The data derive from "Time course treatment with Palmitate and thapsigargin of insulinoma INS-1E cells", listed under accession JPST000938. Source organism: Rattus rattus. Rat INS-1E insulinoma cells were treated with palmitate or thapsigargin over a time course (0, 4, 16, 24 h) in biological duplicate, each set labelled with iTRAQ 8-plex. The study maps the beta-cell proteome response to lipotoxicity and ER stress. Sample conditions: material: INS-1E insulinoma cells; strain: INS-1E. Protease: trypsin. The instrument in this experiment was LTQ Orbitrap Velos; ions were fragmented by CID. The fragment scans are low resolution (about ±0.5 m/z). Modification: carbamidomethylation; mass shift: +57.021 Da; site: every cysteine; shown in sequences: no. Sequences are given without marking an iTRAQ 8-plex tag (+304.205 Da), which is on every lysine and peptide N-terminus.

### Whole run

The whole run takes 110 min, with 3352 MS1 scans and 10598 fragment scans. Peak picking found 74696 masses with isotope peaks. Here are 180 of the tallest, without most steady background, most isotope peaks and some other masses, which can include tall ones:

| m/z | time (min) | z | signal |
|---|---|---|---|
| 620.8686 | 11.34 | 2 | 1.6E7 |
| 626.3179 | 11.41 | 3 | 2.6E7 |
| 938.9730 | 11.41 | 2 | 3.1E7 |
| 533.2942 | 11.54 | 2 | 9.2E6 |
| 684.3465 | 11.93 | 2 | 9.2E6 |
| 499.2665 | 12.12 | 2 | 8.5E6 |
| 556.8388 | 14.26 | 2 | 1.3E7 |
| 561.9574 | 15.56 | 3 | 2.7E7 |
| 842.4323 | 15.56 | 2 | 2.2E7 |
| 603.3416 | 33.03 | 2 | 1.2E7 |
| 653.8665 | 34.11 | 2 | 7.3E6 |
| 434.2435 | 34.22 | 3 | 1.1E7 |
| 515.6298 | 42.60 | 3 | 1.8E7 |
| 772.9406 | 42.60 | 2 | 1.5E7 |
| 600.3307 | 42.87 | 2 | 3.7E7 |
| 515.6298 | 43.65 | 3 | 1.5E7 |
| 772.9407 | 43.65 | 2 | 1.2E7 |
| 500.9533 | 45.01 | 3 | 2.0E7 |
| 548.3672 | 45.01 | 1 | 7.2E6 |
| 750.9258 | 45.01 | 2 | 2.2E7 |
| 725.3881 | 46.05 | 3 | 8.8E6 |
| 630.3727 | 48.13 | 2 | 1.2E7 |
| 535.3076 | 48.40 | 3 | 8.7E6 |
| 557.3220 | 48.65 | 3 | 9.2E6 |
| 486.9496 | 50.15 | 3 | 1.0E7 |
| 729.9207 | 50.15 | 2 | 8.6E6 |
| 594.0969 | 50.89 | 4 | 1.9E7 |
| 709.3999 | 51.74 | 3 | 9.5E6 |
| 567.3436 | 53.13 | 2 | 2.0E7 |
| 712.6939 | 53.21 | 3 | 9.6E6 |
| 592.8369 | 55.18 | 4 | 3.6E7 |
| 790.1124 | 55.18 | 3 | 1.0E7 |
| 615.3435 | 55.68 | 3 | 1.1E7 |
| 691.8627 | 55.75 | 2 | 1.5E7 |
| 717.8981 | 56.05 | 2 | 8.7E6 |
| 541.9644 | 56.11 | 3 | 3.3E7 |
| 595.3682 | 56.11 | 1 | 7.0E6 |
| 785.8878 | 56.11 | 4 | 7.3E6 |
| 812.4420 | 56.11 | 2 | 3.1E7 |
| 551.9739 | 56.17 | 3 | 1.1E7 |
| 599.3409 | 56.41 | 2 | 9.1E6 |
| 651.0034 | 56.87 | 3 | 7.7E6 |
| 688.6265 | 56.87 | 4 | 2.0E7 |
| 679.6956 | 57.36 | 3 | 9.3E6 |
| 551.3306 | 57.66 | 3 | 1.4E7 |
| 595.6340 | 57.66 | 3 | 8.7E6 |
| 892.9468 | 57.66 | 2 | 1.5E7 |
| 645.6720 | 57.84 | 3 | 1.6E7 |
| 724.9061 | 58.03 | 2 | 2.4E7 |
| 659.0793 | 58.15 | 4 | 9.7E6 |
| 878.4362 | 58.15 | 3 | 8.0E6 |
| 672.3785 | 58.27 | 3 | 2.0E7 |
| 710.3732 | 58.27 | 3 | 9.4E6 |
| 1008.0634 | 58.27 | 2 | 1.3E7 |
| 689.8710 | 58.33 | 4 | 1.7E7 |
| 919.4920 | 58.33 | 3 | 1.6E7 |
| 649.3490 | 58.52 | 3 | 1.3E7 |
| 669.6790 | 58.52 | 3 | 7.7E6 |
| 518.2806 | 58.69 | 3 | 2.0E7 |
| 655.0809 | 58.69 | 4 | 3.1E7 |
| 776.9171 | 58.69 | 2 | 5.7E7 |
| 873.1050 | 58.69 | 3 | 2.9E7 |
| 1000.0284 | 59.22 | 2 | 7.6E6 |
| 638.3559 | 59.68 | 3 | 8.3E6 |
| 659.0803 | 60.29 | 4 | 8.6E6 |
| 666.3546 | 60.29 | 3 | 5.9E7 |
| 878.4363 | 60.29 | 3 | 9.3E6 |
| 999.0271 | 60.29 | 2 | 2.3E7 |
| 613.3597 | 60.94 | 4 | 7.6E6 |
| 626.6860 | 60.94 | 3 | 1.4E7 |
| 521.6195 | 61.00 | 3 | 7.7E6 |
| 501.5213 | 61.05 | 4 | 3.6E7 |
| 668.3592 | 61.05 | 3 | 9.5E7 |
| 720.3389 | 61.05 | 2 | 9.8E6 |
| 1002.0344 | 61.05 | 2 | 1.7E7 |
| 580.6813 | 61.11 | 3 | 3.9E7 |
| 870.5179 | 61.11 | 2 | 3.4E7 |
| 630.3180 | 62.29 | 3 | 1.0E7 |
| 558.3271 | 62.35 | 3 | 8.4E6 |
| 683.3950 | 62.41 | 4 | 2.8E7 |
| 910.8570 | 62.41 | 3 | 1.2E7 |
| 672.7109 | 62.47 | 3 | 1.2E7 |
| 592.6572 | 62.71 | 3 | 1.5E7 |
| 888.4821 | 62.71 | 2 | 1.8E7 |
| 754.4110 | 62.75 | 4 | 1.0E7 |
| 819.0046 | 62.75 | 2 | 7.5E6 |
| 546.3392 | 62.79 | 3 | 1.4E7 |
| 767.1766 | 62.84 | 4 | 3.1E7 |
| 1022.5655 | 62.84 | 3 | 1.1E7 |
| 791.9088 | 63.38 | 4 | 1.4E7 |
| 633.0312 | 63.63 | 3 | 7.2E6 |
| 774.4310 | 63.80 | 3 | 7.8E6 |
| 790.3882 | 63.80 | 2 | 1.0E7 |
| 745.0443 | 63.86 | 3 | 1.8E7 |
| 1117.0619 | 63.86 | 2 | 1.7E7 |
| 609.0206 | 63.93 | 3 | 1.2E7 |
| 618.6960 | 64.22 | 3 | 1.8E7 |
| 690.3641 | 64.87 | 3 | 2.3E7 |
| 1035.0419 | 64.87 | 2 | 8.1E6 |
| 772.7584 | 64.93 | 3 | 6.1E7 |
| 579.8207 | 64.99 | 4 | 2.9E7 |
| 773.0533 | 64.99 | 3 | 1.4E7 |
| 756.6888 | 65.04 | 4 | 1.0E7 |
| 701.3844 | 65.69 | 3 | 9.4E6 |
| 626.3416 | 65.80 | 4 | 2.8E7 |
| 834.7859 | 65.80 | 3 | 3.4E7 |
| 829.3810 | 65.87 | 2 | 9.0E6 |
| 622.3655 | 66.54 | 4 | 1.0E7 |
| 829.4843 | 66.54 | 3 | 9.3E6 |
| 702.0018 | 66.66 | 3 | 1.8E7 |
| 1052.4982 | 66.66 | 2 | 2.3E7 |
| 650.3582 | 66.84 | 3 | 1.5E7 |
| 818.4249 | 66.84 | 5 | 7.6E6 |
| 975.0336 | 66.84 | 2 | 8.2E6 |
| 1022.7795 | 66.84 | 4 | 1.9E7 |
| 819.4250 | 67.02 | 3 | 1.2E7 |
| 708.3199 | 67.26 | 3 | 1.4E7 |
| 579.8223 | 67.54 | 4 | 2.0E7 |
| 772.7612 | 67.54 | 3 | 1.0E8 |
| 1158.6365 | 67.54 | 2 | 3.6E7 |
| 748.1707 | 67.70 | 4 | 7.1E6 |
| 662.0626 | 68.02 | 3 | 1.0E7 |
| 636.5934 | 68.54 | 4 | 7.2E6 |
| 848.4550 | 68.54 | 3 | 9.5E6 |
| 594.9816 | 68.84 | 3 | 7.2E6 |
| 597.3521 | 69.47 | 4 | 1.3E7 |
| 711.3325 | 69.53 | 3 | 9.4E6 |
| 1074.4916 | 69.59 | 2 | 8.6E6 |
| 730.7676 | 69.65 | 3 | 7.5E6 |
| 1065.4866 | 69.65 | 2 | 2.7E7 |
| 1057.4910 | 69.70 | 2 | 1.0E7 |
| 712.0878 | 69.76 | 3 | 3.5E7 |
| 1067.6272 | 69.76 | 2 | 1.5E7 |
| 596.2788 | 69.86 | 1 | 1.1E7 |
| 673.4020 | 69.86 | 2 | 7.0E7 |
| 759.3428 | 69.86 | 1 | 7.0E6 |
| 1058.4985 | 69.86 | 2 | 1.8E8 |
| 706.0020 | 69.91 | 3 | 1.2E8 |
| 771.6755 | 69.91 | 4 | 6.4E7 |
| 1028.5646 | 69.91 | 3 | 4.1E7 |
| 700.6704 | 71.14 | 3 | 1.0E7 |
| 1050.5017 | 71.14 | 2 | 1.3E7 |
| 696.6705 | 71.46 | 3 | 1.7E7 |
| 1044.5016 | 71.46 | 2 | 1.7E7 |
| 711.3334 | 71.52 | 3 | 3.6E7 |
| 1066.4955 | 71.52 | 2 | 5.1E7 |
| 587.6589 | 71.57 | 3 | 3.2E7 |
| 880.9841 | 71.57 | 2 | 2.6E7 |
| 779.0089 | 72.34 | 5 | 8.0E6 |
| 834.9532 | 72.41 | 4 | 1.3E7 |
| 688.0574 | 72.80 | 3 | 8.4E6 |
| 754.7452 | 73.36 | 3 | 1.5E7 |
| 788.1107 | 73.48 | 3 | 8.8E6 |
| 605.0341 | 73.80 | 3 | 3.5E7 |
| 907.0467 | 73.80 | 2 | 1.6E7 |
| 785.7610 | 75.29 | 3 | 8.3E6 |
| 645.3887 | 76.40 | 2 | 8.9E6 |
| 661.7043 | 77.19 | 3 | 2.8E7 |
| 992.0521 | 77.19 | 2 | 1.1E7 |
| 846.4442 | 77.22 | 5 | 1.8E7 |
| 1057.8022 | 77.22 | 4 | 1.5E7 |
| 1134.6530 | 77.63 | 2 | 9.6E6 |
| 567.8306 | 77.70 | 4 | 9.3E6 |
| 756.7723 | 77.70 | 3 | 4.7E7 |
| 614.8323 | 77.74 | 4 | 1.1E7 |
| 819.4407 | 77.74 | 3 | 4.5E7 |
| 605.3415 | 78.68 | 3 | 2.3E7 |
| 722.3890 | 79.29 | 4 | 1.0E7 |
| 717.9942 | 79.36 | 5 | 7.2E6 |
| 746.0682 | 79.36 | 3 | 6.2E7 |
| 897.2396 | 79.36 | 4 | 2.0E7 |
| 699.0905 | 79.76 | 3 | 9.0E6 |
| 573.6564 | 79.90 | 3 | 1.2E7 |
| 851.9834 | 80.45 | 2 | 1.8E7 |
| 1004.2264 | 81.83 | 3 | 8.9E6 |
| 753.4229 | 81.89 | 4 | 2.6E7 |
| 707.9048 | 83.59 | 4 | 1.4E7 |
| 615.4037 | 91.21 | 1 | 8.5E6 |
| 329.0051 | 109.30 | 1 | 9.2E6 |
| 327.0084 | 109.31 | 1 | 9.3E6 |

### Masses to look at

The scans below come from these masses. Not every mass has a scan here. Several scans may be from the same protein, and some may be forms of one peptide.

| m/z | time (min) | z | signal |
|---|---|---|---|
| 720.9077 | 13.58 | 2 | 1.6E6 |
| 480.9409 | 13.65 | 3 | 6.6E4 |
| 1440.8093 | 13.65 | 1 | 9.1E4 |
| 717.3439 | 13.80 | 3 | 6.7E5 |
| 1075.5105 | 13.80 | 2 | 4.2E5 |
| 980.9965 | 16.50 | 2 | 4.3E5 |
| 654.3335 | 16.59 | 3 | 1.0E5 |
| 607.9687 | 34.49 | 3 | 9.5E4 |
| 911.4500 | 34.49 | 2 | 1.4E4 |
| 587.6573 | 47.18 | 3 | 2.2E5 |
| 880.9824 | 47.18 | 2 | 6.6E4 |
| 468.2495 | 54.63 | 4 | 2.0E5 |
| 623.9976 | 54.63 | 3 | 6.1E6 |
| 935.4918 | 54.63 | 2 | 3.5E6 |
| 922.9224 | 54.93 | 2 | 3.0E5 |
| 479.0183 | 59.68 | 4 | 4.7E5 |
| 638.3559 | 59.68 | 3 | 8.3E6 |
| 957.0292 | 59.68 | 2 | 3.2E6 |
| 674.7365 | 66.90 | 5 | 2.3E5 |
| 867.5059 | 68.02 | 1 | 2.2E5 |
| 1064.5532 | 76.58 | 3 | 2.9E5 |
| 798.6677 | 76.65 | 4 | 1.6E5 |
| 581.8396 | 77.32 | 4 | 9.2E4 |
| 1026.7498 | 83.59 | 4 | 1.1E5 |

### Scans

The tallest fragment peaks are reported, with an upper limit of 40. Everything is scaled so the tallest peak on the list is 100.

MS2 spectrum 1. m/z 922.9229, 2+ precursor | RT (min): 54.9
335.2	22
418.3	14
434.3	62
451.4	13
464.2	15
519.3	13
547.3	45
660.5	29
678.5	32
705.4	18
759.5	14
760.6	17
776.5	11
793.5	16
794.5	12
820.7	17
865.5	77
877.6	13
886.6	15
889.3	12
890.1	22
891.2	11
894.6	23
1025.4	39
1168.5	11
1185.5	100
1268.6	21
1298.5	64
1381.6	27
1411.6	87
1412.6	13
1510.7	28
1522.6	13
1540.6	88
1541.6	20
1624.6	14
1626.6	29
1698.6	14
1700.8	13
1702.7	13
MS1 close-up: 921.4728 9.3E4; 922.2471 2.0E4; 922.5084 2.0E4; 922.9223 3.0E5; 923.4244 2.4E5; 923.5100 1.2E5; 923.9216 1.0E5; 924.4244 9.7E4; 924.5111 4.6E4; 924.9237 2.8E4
Candidate: ELLCCCGAIECR
P(correct): 99%
What each peak is: {"y9": 1185.5, "y11": 1411.6, "y7": 865.5, "y10": 1298.5, "b1": 434.3, "b2": 547.3, "y8": 1025.4, "b3": 660.5, "b10": 1510.7, "b9": 1381.6, "y2": 335.2, "b8": 1268.6, "y6": 705.4, "b4": 820.7, "y3": 464.2, "y11 isotope": 1412.6, "a2": 519.3, "y9-NH3": 1168.5}

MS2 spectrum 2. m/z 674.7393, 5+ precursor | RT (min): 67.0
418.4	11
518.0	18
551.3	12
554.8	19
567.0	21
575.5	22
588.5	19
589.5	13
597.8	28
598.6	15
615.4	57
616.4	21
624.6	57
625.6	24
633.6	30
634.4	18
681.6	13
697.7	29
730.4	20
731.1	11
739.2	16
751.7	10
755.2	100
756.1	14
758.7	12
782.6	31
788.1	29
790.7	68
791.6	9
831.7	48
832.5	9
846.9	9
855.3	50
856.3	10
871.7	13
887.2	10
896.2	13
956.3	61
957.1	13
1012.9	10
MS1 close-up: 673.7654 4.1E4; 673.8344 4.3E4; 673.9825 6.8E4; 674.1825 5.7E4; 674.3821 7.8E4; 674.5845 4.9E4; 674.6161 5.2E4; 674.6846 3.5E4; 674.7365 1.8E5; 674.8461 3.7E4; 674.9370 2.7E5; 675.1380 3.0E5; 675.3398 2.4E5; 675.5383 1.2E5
Candidate: LGIAVIHGEAQDAESDLVDGRHS(ph)PPM(ox)VR
P(correct): 60%
Other candidates: LGIAVIHGEAQDAESDLVDGRHS(ph)PP(ox)MVR (15%); LGIAVIHGEAQDAESDLVDGRHS(ph)P(ox)PMVR (5%)
Localization is not certain.
What each peak is (best match): {"b12++": 755.2, "b13++": 790.7, "b16++": 956.3, "y5": 615.4, "b14++": 855.3, "y14++": 831.7, "y6": 782.6, "b10++": 633.6, "y13++ or y21+++": 788.1, "b11++": 697.7, "y15+++ or b9++": 597.8, "y5 isotope": 616.4, "y9++": 567.0, "b3": 588.5, "y15++": 896.2, "b6": 871.7, "b5": 758.7, "b1": 418.4, "b17++": 1012.9}

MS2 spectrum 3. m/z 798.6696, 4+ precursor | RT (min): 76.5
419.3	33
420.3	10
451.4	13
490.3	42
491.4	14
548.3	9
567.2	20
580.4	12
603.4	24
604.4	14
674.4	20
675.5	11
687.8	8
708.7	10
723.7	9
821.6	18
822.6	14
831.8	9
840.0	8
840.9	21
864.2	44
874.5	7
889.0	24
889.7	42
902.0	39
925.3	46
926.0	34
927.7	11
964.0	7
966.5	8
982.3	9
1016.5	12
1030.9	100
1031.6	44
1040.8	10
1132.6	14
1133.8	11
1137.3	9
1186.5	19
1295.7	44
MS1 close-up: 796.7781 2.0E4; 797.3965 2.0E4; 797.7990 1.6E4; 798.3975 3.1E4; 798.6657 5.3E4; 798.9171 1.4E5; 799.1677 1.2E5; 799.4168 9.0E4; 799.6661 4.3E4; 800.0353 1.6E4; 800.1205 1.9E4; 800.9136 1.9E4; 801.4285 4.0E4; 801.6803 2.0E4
Candidate: SRFLPVNQQASEDPGEPDVFAIAPFR
P(correct): 90%
What each peak is: {"b16++": 1030.9, "y4": 490.3, "y3": 419.3, "b13++": 889.0, "y5": 603.4, "y6": 674.4, "b19++": 1186.5, "y7": 821.6, "y10": 1132.6, "y4 isotope": 491.4, "y10 isotope": 1133.8, "y6 isotope": 675.5, "y13++": 708.7, "y3 isotope": 420.3, "b2": 548.3, "b10++": 723.7, "b15++": 966.5}

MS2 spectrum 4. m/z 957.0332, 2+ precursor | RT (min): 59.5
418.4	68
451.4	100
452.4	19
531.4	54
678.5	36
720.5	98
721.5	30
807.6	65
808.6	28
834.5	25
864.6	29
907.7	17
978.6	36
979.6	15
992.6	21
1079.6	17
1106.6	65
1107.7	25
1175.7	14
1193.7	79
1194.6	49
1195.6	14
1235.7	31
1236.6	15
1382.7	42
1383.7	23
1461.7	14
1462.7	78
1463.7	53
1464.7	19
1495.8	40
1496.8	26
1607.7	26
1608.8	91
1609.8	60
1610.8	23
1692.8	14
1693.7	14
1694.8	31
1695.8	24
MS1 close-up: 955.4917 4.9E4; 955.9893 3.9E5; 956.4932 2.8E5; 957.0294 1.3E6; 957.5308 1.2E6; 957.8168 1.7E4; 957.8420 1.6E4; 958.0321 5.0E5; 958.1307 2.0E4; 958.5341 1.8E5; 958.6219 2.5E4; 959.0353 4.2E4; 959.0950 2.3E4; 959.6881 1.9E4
Candidate: LLFEGAGSNPGDK
P(correct): 99%
What each peak is: {"y1": 451.4, "y4": 720.5, "b9": 1193.7, "b12": 1462.7, "b1": 418.4, "b4": 807.6, "y9": 1106.6, "b2": 531.4, "b12 isotope": 1463.7, "b9 isotope": 1194.6, "y11": 1382.7, "y12": 1495.8, "y7": 978.6, "b3": 678.5, "y10": 1235.7, "y4 isotope": 721.5, "b5": 864.6, "b4 isotope": 808.6, "y12 isotope": 1496.8, "y5": 834.5, "y9 isotope": 1107.7, "y11 isotope": 1383.7, "b7": 992.6, "y1 isotope": 452.4, "a6": 907.7, "b8": 1079.6, "y10 isotope": 1236.6, "y7 isotope": 979.6, "b9-H2O": 1175.7}

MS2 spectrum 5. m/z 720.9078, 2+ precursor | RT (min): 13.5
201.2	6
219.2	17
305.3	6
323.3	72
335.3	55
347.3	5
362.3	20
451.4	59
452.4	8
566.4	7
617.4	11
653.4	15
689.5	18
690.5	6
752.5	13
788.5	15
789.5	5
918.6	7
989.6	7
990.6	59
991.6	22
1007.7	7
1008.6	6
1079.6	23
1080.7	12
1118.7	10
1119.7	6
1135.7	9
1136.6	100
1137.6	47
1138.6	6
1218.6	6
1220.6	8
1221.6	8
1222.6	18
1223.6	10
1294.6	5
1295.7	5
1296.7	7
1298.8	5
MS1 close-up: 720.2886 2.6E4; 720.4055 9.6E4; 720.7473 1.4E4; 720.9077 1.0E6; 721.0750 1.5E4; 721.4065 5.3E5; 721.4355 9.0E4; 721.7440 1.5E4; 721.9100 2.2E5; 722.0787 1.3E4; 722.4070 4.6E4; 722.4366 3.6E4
Candidate: GPTEVSDK
P(correct): 99%
What each peak is: {"y1": 451.4, "b7": 990.6, "y7": 1079.6, "b7 isotope": 991.6, "b1": 362.3, "b4": 689.5, "y3": 653.4, "b5": 788.5, "y4": 752.5, "y7 isotope": 1080.7, "y1 isotope": 452.4, "y2": 566.4, "b4 isotope": 690.5, "b5 isotope": 789.5}

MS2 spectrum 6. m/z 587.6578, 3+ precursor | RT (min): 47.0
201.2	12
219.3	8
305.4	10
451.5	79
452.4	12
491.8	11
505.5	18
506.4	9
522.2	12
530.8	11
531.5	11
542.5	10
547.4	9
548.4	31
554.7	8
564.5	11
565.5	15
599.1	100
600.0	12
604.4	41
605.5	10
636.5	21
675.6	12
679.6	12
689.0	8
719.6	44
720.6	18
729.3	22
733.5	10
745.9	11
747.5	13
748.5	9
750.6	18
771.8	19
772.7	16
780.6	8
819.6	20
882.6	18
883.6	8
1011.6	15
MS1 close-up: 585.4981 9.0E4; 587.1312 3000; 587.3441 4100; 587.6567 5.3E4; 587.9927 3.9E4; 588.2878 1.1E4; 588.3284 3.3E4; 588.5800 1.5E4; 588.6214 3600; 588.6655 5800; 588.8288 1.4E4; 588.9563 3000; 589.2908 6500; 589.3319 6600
Candidate: SLVDYENANK
P(correct): 99%
What each peak is: {"b8++": 599.1, "y1": 451.5, "b4": 719.6, "b3": 604.4, "y2-NH3": 548.4, "y3": 636.5, "b5": 882.6, "b4 isotope": 720.6, "b2": 505.5, "y4": 750.6, "y2": 565.5, "b6": 1011.6, "y1 isotope": 452.4, "y6++": 522.2, "b3 isotope": 605.5, "y4-NH3": 733.5, "y2-H2O": 547.4, "b7-H2O++": 554.7, "b5 isotope": 883.6}

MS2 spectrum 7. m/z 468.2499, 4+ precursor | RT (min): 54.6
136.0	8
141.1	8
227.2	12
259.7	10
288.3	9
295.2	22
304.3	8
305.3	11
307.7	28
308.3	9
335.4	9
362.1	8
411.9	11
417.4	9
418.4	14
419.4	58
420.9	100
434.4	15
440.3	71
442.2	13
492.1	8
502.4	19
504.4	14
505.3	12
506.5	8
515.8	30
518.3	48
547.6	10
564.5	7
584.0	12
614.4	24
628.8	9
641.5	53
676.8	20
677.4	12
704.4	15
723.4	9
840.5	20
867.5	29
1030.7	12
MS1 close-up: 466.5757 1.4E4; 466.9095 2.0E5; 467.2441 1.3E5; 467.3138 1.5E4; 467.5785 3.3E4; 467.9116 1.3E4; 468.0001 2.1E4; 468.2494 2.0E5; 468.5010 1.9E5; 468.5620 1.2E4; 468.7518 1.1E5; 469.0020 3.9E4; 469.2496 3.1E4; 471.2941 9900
Candidate: NVADYYPEYK
P(correct): 99%
What each peak is: {"y4++": 420.9, "b1": 419.4, "y7++": 641.5, "b2": 518.3, "b6++": 515.8, "b5": 867.5, "y2++": 307.7, "y2": 614.4, "b3++": 295.2, "y4": 840.5, "y8++": 676.8, "y5++": 502.4, "b5++": 434.4, "b4": 704.4, "b6": 1030.7, "y6++": 584.0, "b2++": 259.7, "b8++": 628.8, "immonium Y": 136.0, "b7++": 564.5}

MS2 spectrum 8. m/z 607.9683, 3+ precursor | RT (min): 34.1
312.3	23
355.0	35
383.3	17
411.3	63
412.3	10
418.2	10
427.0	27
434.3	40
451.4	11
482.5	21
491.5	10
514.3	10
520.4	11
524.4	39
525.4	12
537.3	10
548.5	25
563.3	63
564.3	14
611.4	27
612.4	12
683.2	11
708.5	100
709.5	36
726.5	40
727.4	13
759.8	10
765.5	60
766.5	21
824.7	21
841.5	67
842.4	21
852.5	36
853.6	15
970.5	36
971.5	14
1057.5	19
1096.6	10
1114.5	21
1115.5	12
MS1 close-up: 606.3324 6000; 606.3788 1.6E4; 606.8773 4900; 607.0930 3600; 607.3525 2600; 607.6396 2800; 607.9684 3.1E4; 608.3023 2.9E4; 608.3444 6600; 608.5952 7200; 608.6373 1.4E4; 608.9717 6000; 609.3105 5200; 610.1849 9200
Candidate: Q(deam)EYDESGPSIVHR
P(correct): 99%
What each peak is: {"y6": 708.5, "b4": 841.5, "y3": 411.3, "b2": 563.3, "y7": 765.5, "b3": 726.5, "b1": 434.3, "y4": 524.4, "y8": 852.5, "b5": 970.5, "y6 isotope": 709.5, "y6++": 355.0, "y8++": 427.0, "y5": 611.4, "y2": 312.3, "y9-H2O++": 482.5, "b4 isotope": 842.4, "y7 isotope": 766.5, "b7": 1114.5, "b12++": 824.7, "b6": 1057.5, "y7++": 383.3, "y8 isotope": 853.6, "b5 isotope": 971.5, "b2 isotope": 564.3, "b3 isotope": 727.4, "y4 isotope": 525.4, "y5 isotope": 612.4, "b7 isotope": 1115.5, "b6-H2O++": 520.4, "y3 isotope": 412.3, "y9++": 491.5, "y10": 1096.6}

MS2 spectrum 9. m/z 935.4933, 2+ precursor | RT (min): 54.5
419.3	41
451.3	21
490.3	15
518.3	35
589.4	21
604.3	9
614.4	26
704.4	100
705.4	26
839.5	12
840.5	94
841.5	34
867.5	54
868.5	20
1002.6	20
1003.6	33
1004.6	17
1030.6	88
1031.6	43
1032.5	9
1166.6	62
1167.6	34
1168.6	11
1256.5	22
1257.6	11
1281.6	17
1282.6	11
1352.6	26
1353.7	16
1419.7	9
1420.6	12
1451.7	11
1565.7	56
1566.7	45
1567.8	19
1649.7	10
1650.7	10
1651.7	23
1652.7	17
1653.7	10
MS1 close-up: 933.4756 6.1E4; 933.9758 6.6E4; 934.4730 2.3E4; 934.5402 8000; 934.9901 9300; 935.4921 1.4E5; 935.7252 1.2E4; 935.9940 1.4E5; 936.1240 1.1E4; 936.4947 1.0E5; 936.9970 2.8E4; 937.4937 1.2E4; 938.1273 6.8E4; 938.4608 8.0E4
The same neutral mass as scan 7, at another charge and at about the same time. Shared peaks include scan 7's b1, b2, b4, b5, b6, y2 and y4.
Candidate: NVADYYPEYK
P(correct): 99%
What each peak is: {"b4": 704.4, "y4": 840.5, "b6": 1030.6, "y6": 1166.6, "b5": 867.5, "b6 isotope": 1031.6, "b1": 419.3, "b2": 518.3, "y6 isotope": 1167.6, "y4 isotope": 841.5, "y5": 1003.6, "y2": 614.4, "b4 isotope": 705.4, "y8": 1352.6, "b8": 1256.5, "b3": 589.4, "y1": 451.3, "b5 isotope": 868.5, "y7": 1281.6, "y5 isotope": 1004.6, "y8 isotope": 1353.7, "a2": 490.3, "y7 isotope": 1282.6, "b8 isotope": 1257.6, "y9": 1451.7, "b9": 1419.7}

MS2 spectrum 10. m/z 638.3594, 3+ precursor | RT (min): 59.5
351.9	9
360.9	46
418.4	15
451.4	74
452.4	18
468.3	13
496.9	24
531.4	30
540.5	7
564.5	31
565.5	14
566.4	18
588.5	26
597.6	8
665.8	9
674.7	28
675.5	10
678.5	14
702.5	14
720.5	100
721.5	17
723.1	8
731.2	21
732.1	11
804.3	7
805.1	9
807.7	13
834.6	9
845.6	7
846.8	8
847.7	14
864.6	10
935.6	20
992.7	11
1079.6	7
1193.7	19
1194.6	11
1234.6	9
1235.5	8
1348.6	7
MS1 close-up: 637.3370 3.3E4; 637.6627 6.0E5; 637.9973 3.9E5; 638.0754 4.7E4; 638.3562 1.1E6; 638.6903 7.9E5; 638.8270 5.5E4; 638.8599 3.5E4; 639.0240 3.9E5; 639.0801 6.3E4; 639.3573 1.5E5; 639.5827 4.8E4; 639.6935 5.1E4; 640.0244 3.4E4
Same neutral mass as scan 4, at another charge and at about the same time. Shared peaks include scan 4's b4, b5, b7, b8, b9, y1, y4 and y5.
Candidate: LLFEGAGSNPGDK
P(correct): 99%
What each peak is: {"y4": 720.5, "y1": 451.4, "y4++": 360.9, "b2": 531.4, "b11++": 674.7, "b9-H2O++": 588.5, "b7++": 496.9, "b6": 935.6, "b9": 1193.7, "y1 isotope": 452.4, "y2": 566.4, "y4 isotope": 721.5, "b1": 418.4, "b3": 678.5, "y4-H2O": 702.5, "b4": 807.7, "b6++": 468.3, "b9 isotope": 1194.6, "b7": 992.7, "b5": 864.6, "y5": 834.6, "b9++": 597.6, "b12-H2O++": 723.1, "b8": 1079.6, "b8++": 540.5}

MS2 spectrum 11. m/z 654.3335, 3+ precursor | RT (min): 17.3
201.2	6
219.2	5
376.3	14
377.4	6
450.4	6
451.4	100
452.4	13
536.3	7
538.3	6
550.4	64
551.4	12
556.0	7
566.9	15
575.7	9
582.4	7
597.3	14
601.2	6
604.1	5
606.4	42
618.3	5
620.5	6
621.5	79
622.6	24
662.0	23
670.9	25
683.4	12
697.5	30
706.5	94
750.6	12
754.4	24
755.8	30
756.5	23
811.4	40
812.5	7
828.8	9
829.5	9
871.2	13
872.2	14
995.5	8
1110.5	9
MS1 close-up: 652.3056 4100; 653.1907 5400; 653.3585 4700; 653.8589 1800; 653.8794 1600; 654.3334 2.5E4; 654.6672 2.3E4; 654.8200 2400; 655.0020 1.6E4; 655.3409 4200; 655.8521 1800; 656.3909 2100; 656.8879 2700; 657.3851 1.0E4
Candidate: ACM(ox)AGPSDTEAVK
P(correct): 99%
What each peak is: {"y1": 451.4, "b11++": 706.5, "y3": 621.5, "y2": 550.4, "b9++": 606.4, "b5": 811.4, "b12++": 755.8, "b11-H2O++": 697.5, "b10++": 670.9, "y3 isotope": 622.6, "b4": 754.4, "b10-H2O++": 662.0, "y8-H2O++": 566.9, "b9-H2O++": 597.3, "b1": 376.3, "y1 isotope": 452.4, "y4": 750.6, "b3": 683.4, "y2 isotope": 551.4, "b8": 1110.5, "y8++": 575.7, "b7": 995.5, "b5 isotope": 812.5, "b2": 536.3, "b8++": 556.0}

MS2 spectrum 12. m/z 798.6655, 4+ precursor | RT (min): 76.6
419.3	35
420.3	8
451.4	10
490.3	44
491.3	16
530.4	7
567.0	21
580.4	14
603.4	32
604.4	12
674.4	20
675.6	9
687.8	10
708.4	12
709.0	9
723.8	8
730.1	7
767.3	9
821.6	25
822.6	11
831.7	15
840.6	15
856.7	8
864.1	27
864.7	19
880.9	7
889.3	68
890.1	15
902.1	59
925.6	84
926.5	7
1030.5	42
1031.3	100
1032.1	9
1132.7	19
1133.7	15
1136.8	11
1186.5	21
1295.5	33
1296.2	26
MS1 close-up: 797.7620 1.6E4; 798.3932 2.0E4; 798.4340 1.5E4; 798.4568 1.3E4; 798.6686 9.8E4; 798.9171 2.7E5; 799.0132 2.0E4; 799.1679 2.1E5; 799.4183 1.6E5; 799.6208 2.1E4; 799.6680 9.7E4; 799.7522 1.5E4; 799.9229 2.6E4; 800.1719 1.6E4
Same precursor as scan 3 and at about the same time. Shared peaks include that scan's b19++, y3, y4, y5, y6, y7, y10 and y13++.
Candidate: SRFLPVNQQASEDPGEPDVFAIAPFR
P(correct): 90%
What each peak is: {"b13++": 889.3, "y4": 490.3, "b16++": 1030.5, "y3": 419.3, "b21++": 1295.5, "y5": 603.4, "y7": 821.6, "y10++": 567.0, "b19++": 1186.5, "y6": 674.4, "y10": 1132.7, "y4 isotope": 491.3, "b12++": 831.7, "y10 isotope": 1133.7, "y13++": 708.4, "y5 isotope": 604.4, "b18++": 1136.8, "y7 isotope": 822.6, "y6 isotope": 675.6, "b11++": 767.3, "y3 isotope": 420.3, "b10++": 723.8, "b2-H2O": 530.4}

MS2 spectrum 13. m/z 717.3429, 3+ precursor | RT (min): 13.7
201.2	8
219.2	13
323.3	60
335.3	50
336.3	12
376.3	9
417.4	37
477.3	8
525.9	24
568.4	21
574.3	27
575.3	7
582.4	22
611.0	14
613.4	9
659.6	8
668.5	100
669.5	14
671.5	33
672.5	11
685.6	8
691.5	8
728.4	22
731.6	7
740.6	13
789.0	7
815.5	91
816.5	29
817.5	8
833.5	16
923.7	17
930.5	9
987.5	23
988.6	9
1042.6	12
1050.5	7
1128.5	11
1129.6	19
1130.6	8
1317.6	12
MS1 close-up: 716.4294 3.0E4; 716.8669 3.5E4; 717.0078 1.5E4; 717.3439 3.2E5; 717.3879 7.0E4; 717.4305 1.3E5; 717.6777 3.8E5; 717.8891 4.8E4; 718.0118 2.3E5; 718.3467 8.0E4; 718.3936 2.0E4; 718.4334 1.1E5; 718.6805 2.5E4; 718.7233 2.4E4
Candidate: AREGDCGLGDSGPPGTSGR
P(correct): 99%
What each peak is: {"b10++": 668.5, "y9": 815.5, "b5++": 417.4, "y7": 671.5, "y6": 574.3, "b7++": 525.9, "y11": 987.5, "y8": 728.4, "b8++": 582.4, "b5": 833.5, "b9++": 611.0, "b12++": 740.6, "y14": 1317.6, "y7 isotope": 672.5, "b1": 376.3, "y10": 930.5, "y14++ or b10-H2O++": 659.6, "y5": 477.3, "b7": 1050.5, "b12-H2O++": 731.6, "y6 isotope": 575.3, "b13++": 789.0}

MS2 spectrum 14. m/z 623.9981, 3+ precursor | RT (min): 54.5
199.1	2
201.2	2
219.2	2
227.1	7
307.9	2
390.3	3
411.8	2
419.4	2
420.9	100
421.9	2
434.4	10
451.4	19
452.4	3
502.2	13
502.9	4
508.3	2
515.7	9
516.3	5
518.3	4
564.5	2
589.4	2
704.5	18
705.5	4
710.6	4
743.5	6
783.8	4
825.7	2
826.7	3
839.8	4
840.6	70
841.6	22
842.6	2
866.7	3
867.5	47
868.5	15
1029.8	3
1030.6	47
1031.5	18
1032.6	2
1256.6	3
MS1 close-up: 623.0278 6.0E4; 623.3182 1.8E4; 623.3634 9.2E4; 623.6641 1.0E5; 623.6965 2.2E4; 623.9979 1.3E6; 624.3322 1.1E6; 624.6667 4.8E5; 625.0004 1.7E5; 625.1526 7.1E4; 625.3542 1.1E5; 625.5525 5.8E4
Same neutral mass as scan 9, at another charge and at about the same time. Recurring here: that scan's b2, b3, b4, b5, b6, b8, y1 and y4.
Candidate: NVADYYPEYK
P(correct): 99%
What each peak is: {"y4++": 420.9, "y4": 840.6, "b6": 1030.6, "b5": 867.5, "y4 isotope": 841.6, "y1": 451.4, "b4": 704.5, "b6 isotope": 1031.5, "b5 isotope": 868.5, "y5++": 502.2, "b5++": 434.4, "b6++": 515.7, "y3": 743.5, "b2": 518.3, "b9++": 710.6, "b4 isotope": 705.5, "b8": 1256.6, "y1 isotope": 452.4, "b3": 589.4, "b7++": 564.5, "b1": 419.4}

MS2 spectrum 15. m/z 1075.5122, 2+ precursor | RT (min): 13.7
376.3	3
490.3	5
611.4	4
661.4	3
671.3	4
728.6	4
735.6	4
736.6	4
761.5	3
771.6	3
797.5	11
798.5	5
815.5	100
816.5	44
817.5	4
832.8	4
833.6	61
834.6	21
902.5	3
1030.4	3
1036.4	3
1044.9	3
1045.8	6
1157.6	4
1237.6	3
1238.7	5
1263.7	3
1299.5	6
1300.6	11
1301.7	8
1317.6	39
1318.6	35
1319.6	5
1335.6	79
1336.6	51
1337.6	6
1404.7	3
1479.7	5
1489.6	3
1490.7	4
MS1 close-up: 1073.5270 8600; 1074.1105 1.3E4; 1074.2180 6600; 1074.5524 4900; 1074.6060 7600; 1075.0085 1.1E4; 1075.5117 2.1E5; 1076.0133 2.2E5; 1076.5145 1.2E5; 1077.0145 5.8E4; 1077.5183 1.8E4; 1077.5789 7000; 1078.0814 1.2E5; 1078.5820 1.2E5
Same neutral mass as scan 13, at another charge and at about the same time. The peaks in common include that scan's b1, b5, y7, y8, y9 and y14.
Candidate: AREGDCGLGDSGPPGTSGR
P(correct): 90%
What each peak is: {"y9": 815.5, "b10": 1335.6, "b5": 833.6, "b10 isotope": 1336.6, "y9 isotope": 816.5, "y14": 1317.6, "y14 isotope": 1318.6, "b5 isotope": 834.6, "y14-NH3": 1300.6, "y9-H2O": 797.5, "y14-NH3 isotope": 1301.7, "b12": 1479.7, "y8": 728.6, "y13": 1157.6, "y7": 671.3, "y16 isotope": 1490.7, "b3": 661.4, "y16": 1489.6, "b11-H2O": 1404.7, "b1": 376.3}

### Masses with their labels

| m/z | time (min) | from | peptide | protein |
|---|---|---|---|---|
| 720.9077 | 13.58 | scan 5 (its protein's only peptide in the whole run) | GPTEVSDK | UPF0729 protein C18orf32 homolog (B1WC88) (rests on one peptide) |
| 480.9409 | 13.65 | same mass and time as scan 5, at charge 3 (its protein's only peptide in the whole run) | GPTEVSDK | UPF0729 protein C18orf32 homolog (B1WC88) (rests on one peptide) |
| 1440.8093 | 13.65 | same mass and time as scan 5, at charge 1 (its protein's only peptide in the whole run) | GPTEVSDK | UPF0729 protein C18orf32 homolog (B1WC88) (rests on one peptide) |
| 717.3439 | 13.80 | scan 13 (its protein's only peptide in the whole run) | AREGDCGLGDSGPPGTSGR | Cpd (rests on one peptide) |
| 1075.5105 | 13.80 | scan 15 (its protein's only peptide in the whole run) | AREGDCGLGDSGPPGTSGR | Cpd (rests on one peptide) |
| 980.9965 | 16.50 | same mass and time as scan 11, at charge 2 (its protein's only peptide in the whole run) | ACM(ox)AGPSDTEAVK | Ktn1 (rests on one peptide) |
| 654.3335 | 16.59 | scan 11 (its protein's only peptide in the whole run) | ACM(ox)AGPSDTEAVK | Ktn1 (rests on one peptide) |
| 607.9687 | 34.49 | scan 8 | Q(deam)EYDESGPSIVHR | Actg1 (or a close relative) |
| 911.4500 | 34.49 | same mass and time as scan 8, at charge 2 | Q(deam)EYDESGPSIVHR | Actg1 (or a close relative) |
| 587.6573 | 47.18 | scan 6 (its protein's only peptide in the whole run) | SLVDYENANK | Snx6 (rests on one peptide) |
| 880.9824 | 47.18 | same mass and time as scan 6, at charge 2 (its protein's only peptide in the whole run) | SLVDYENANK | Snx6 (rests on one peptide) |
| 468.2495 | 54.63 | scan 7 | NVADYYPEYK | Atp6v0d1 |
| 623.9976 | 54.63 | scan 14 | NVADYYPEYK | Atp6v0d1 |
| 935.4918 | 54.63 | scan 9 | NVADYYPEYK | Atp6v0d1 |
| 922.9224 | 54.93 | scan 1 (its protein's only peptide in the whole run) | ELLCCCGAIECR | Setdb1 (rests on one peptide) |
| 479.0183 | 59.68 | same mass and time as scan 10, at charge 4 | LLFEGAGSNPGDK | Atp6v0d1 |
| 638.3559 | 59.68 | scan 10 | LLFEGAGSNPGDK | Atp6v0d1 |
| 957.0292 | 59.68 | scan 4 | LLFEGAGSNPGDK | Atp6v0d1 |
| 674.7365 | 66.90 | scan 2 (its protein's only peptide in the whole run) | LGIAVIHGEAQDAESDLVDGRHS(ph)PPM(ox)VR (site uncertain) | Prpsap2 (rests on one peptide) |
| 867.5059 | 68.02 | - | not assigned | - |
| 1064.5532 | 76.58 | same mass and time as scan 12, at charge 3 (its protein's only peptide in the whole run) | SRFLPVNQQASEDPGEPDVFAIAPFR | RCG55996 (A6IAZ6) (rests on one peptide) |
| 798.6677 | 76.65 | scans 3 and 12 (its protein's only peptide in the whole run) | SRFLPVNQQASEDPGEPDVFAIAPFR | RCG55996 (A6IAZ6) (rests on one peptide) |
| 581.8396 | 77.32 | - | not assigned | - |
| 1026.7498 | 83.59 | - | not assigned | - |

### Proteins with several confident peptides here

- Scans 4, 7, 9, 10 and 14: 2 peptides of ATPase H+ transporting V0 subunit D1 (Atp6v0d1, F7FFW7, Rattus norvegicus). These scans cover residues 328-350 of its 413 residues.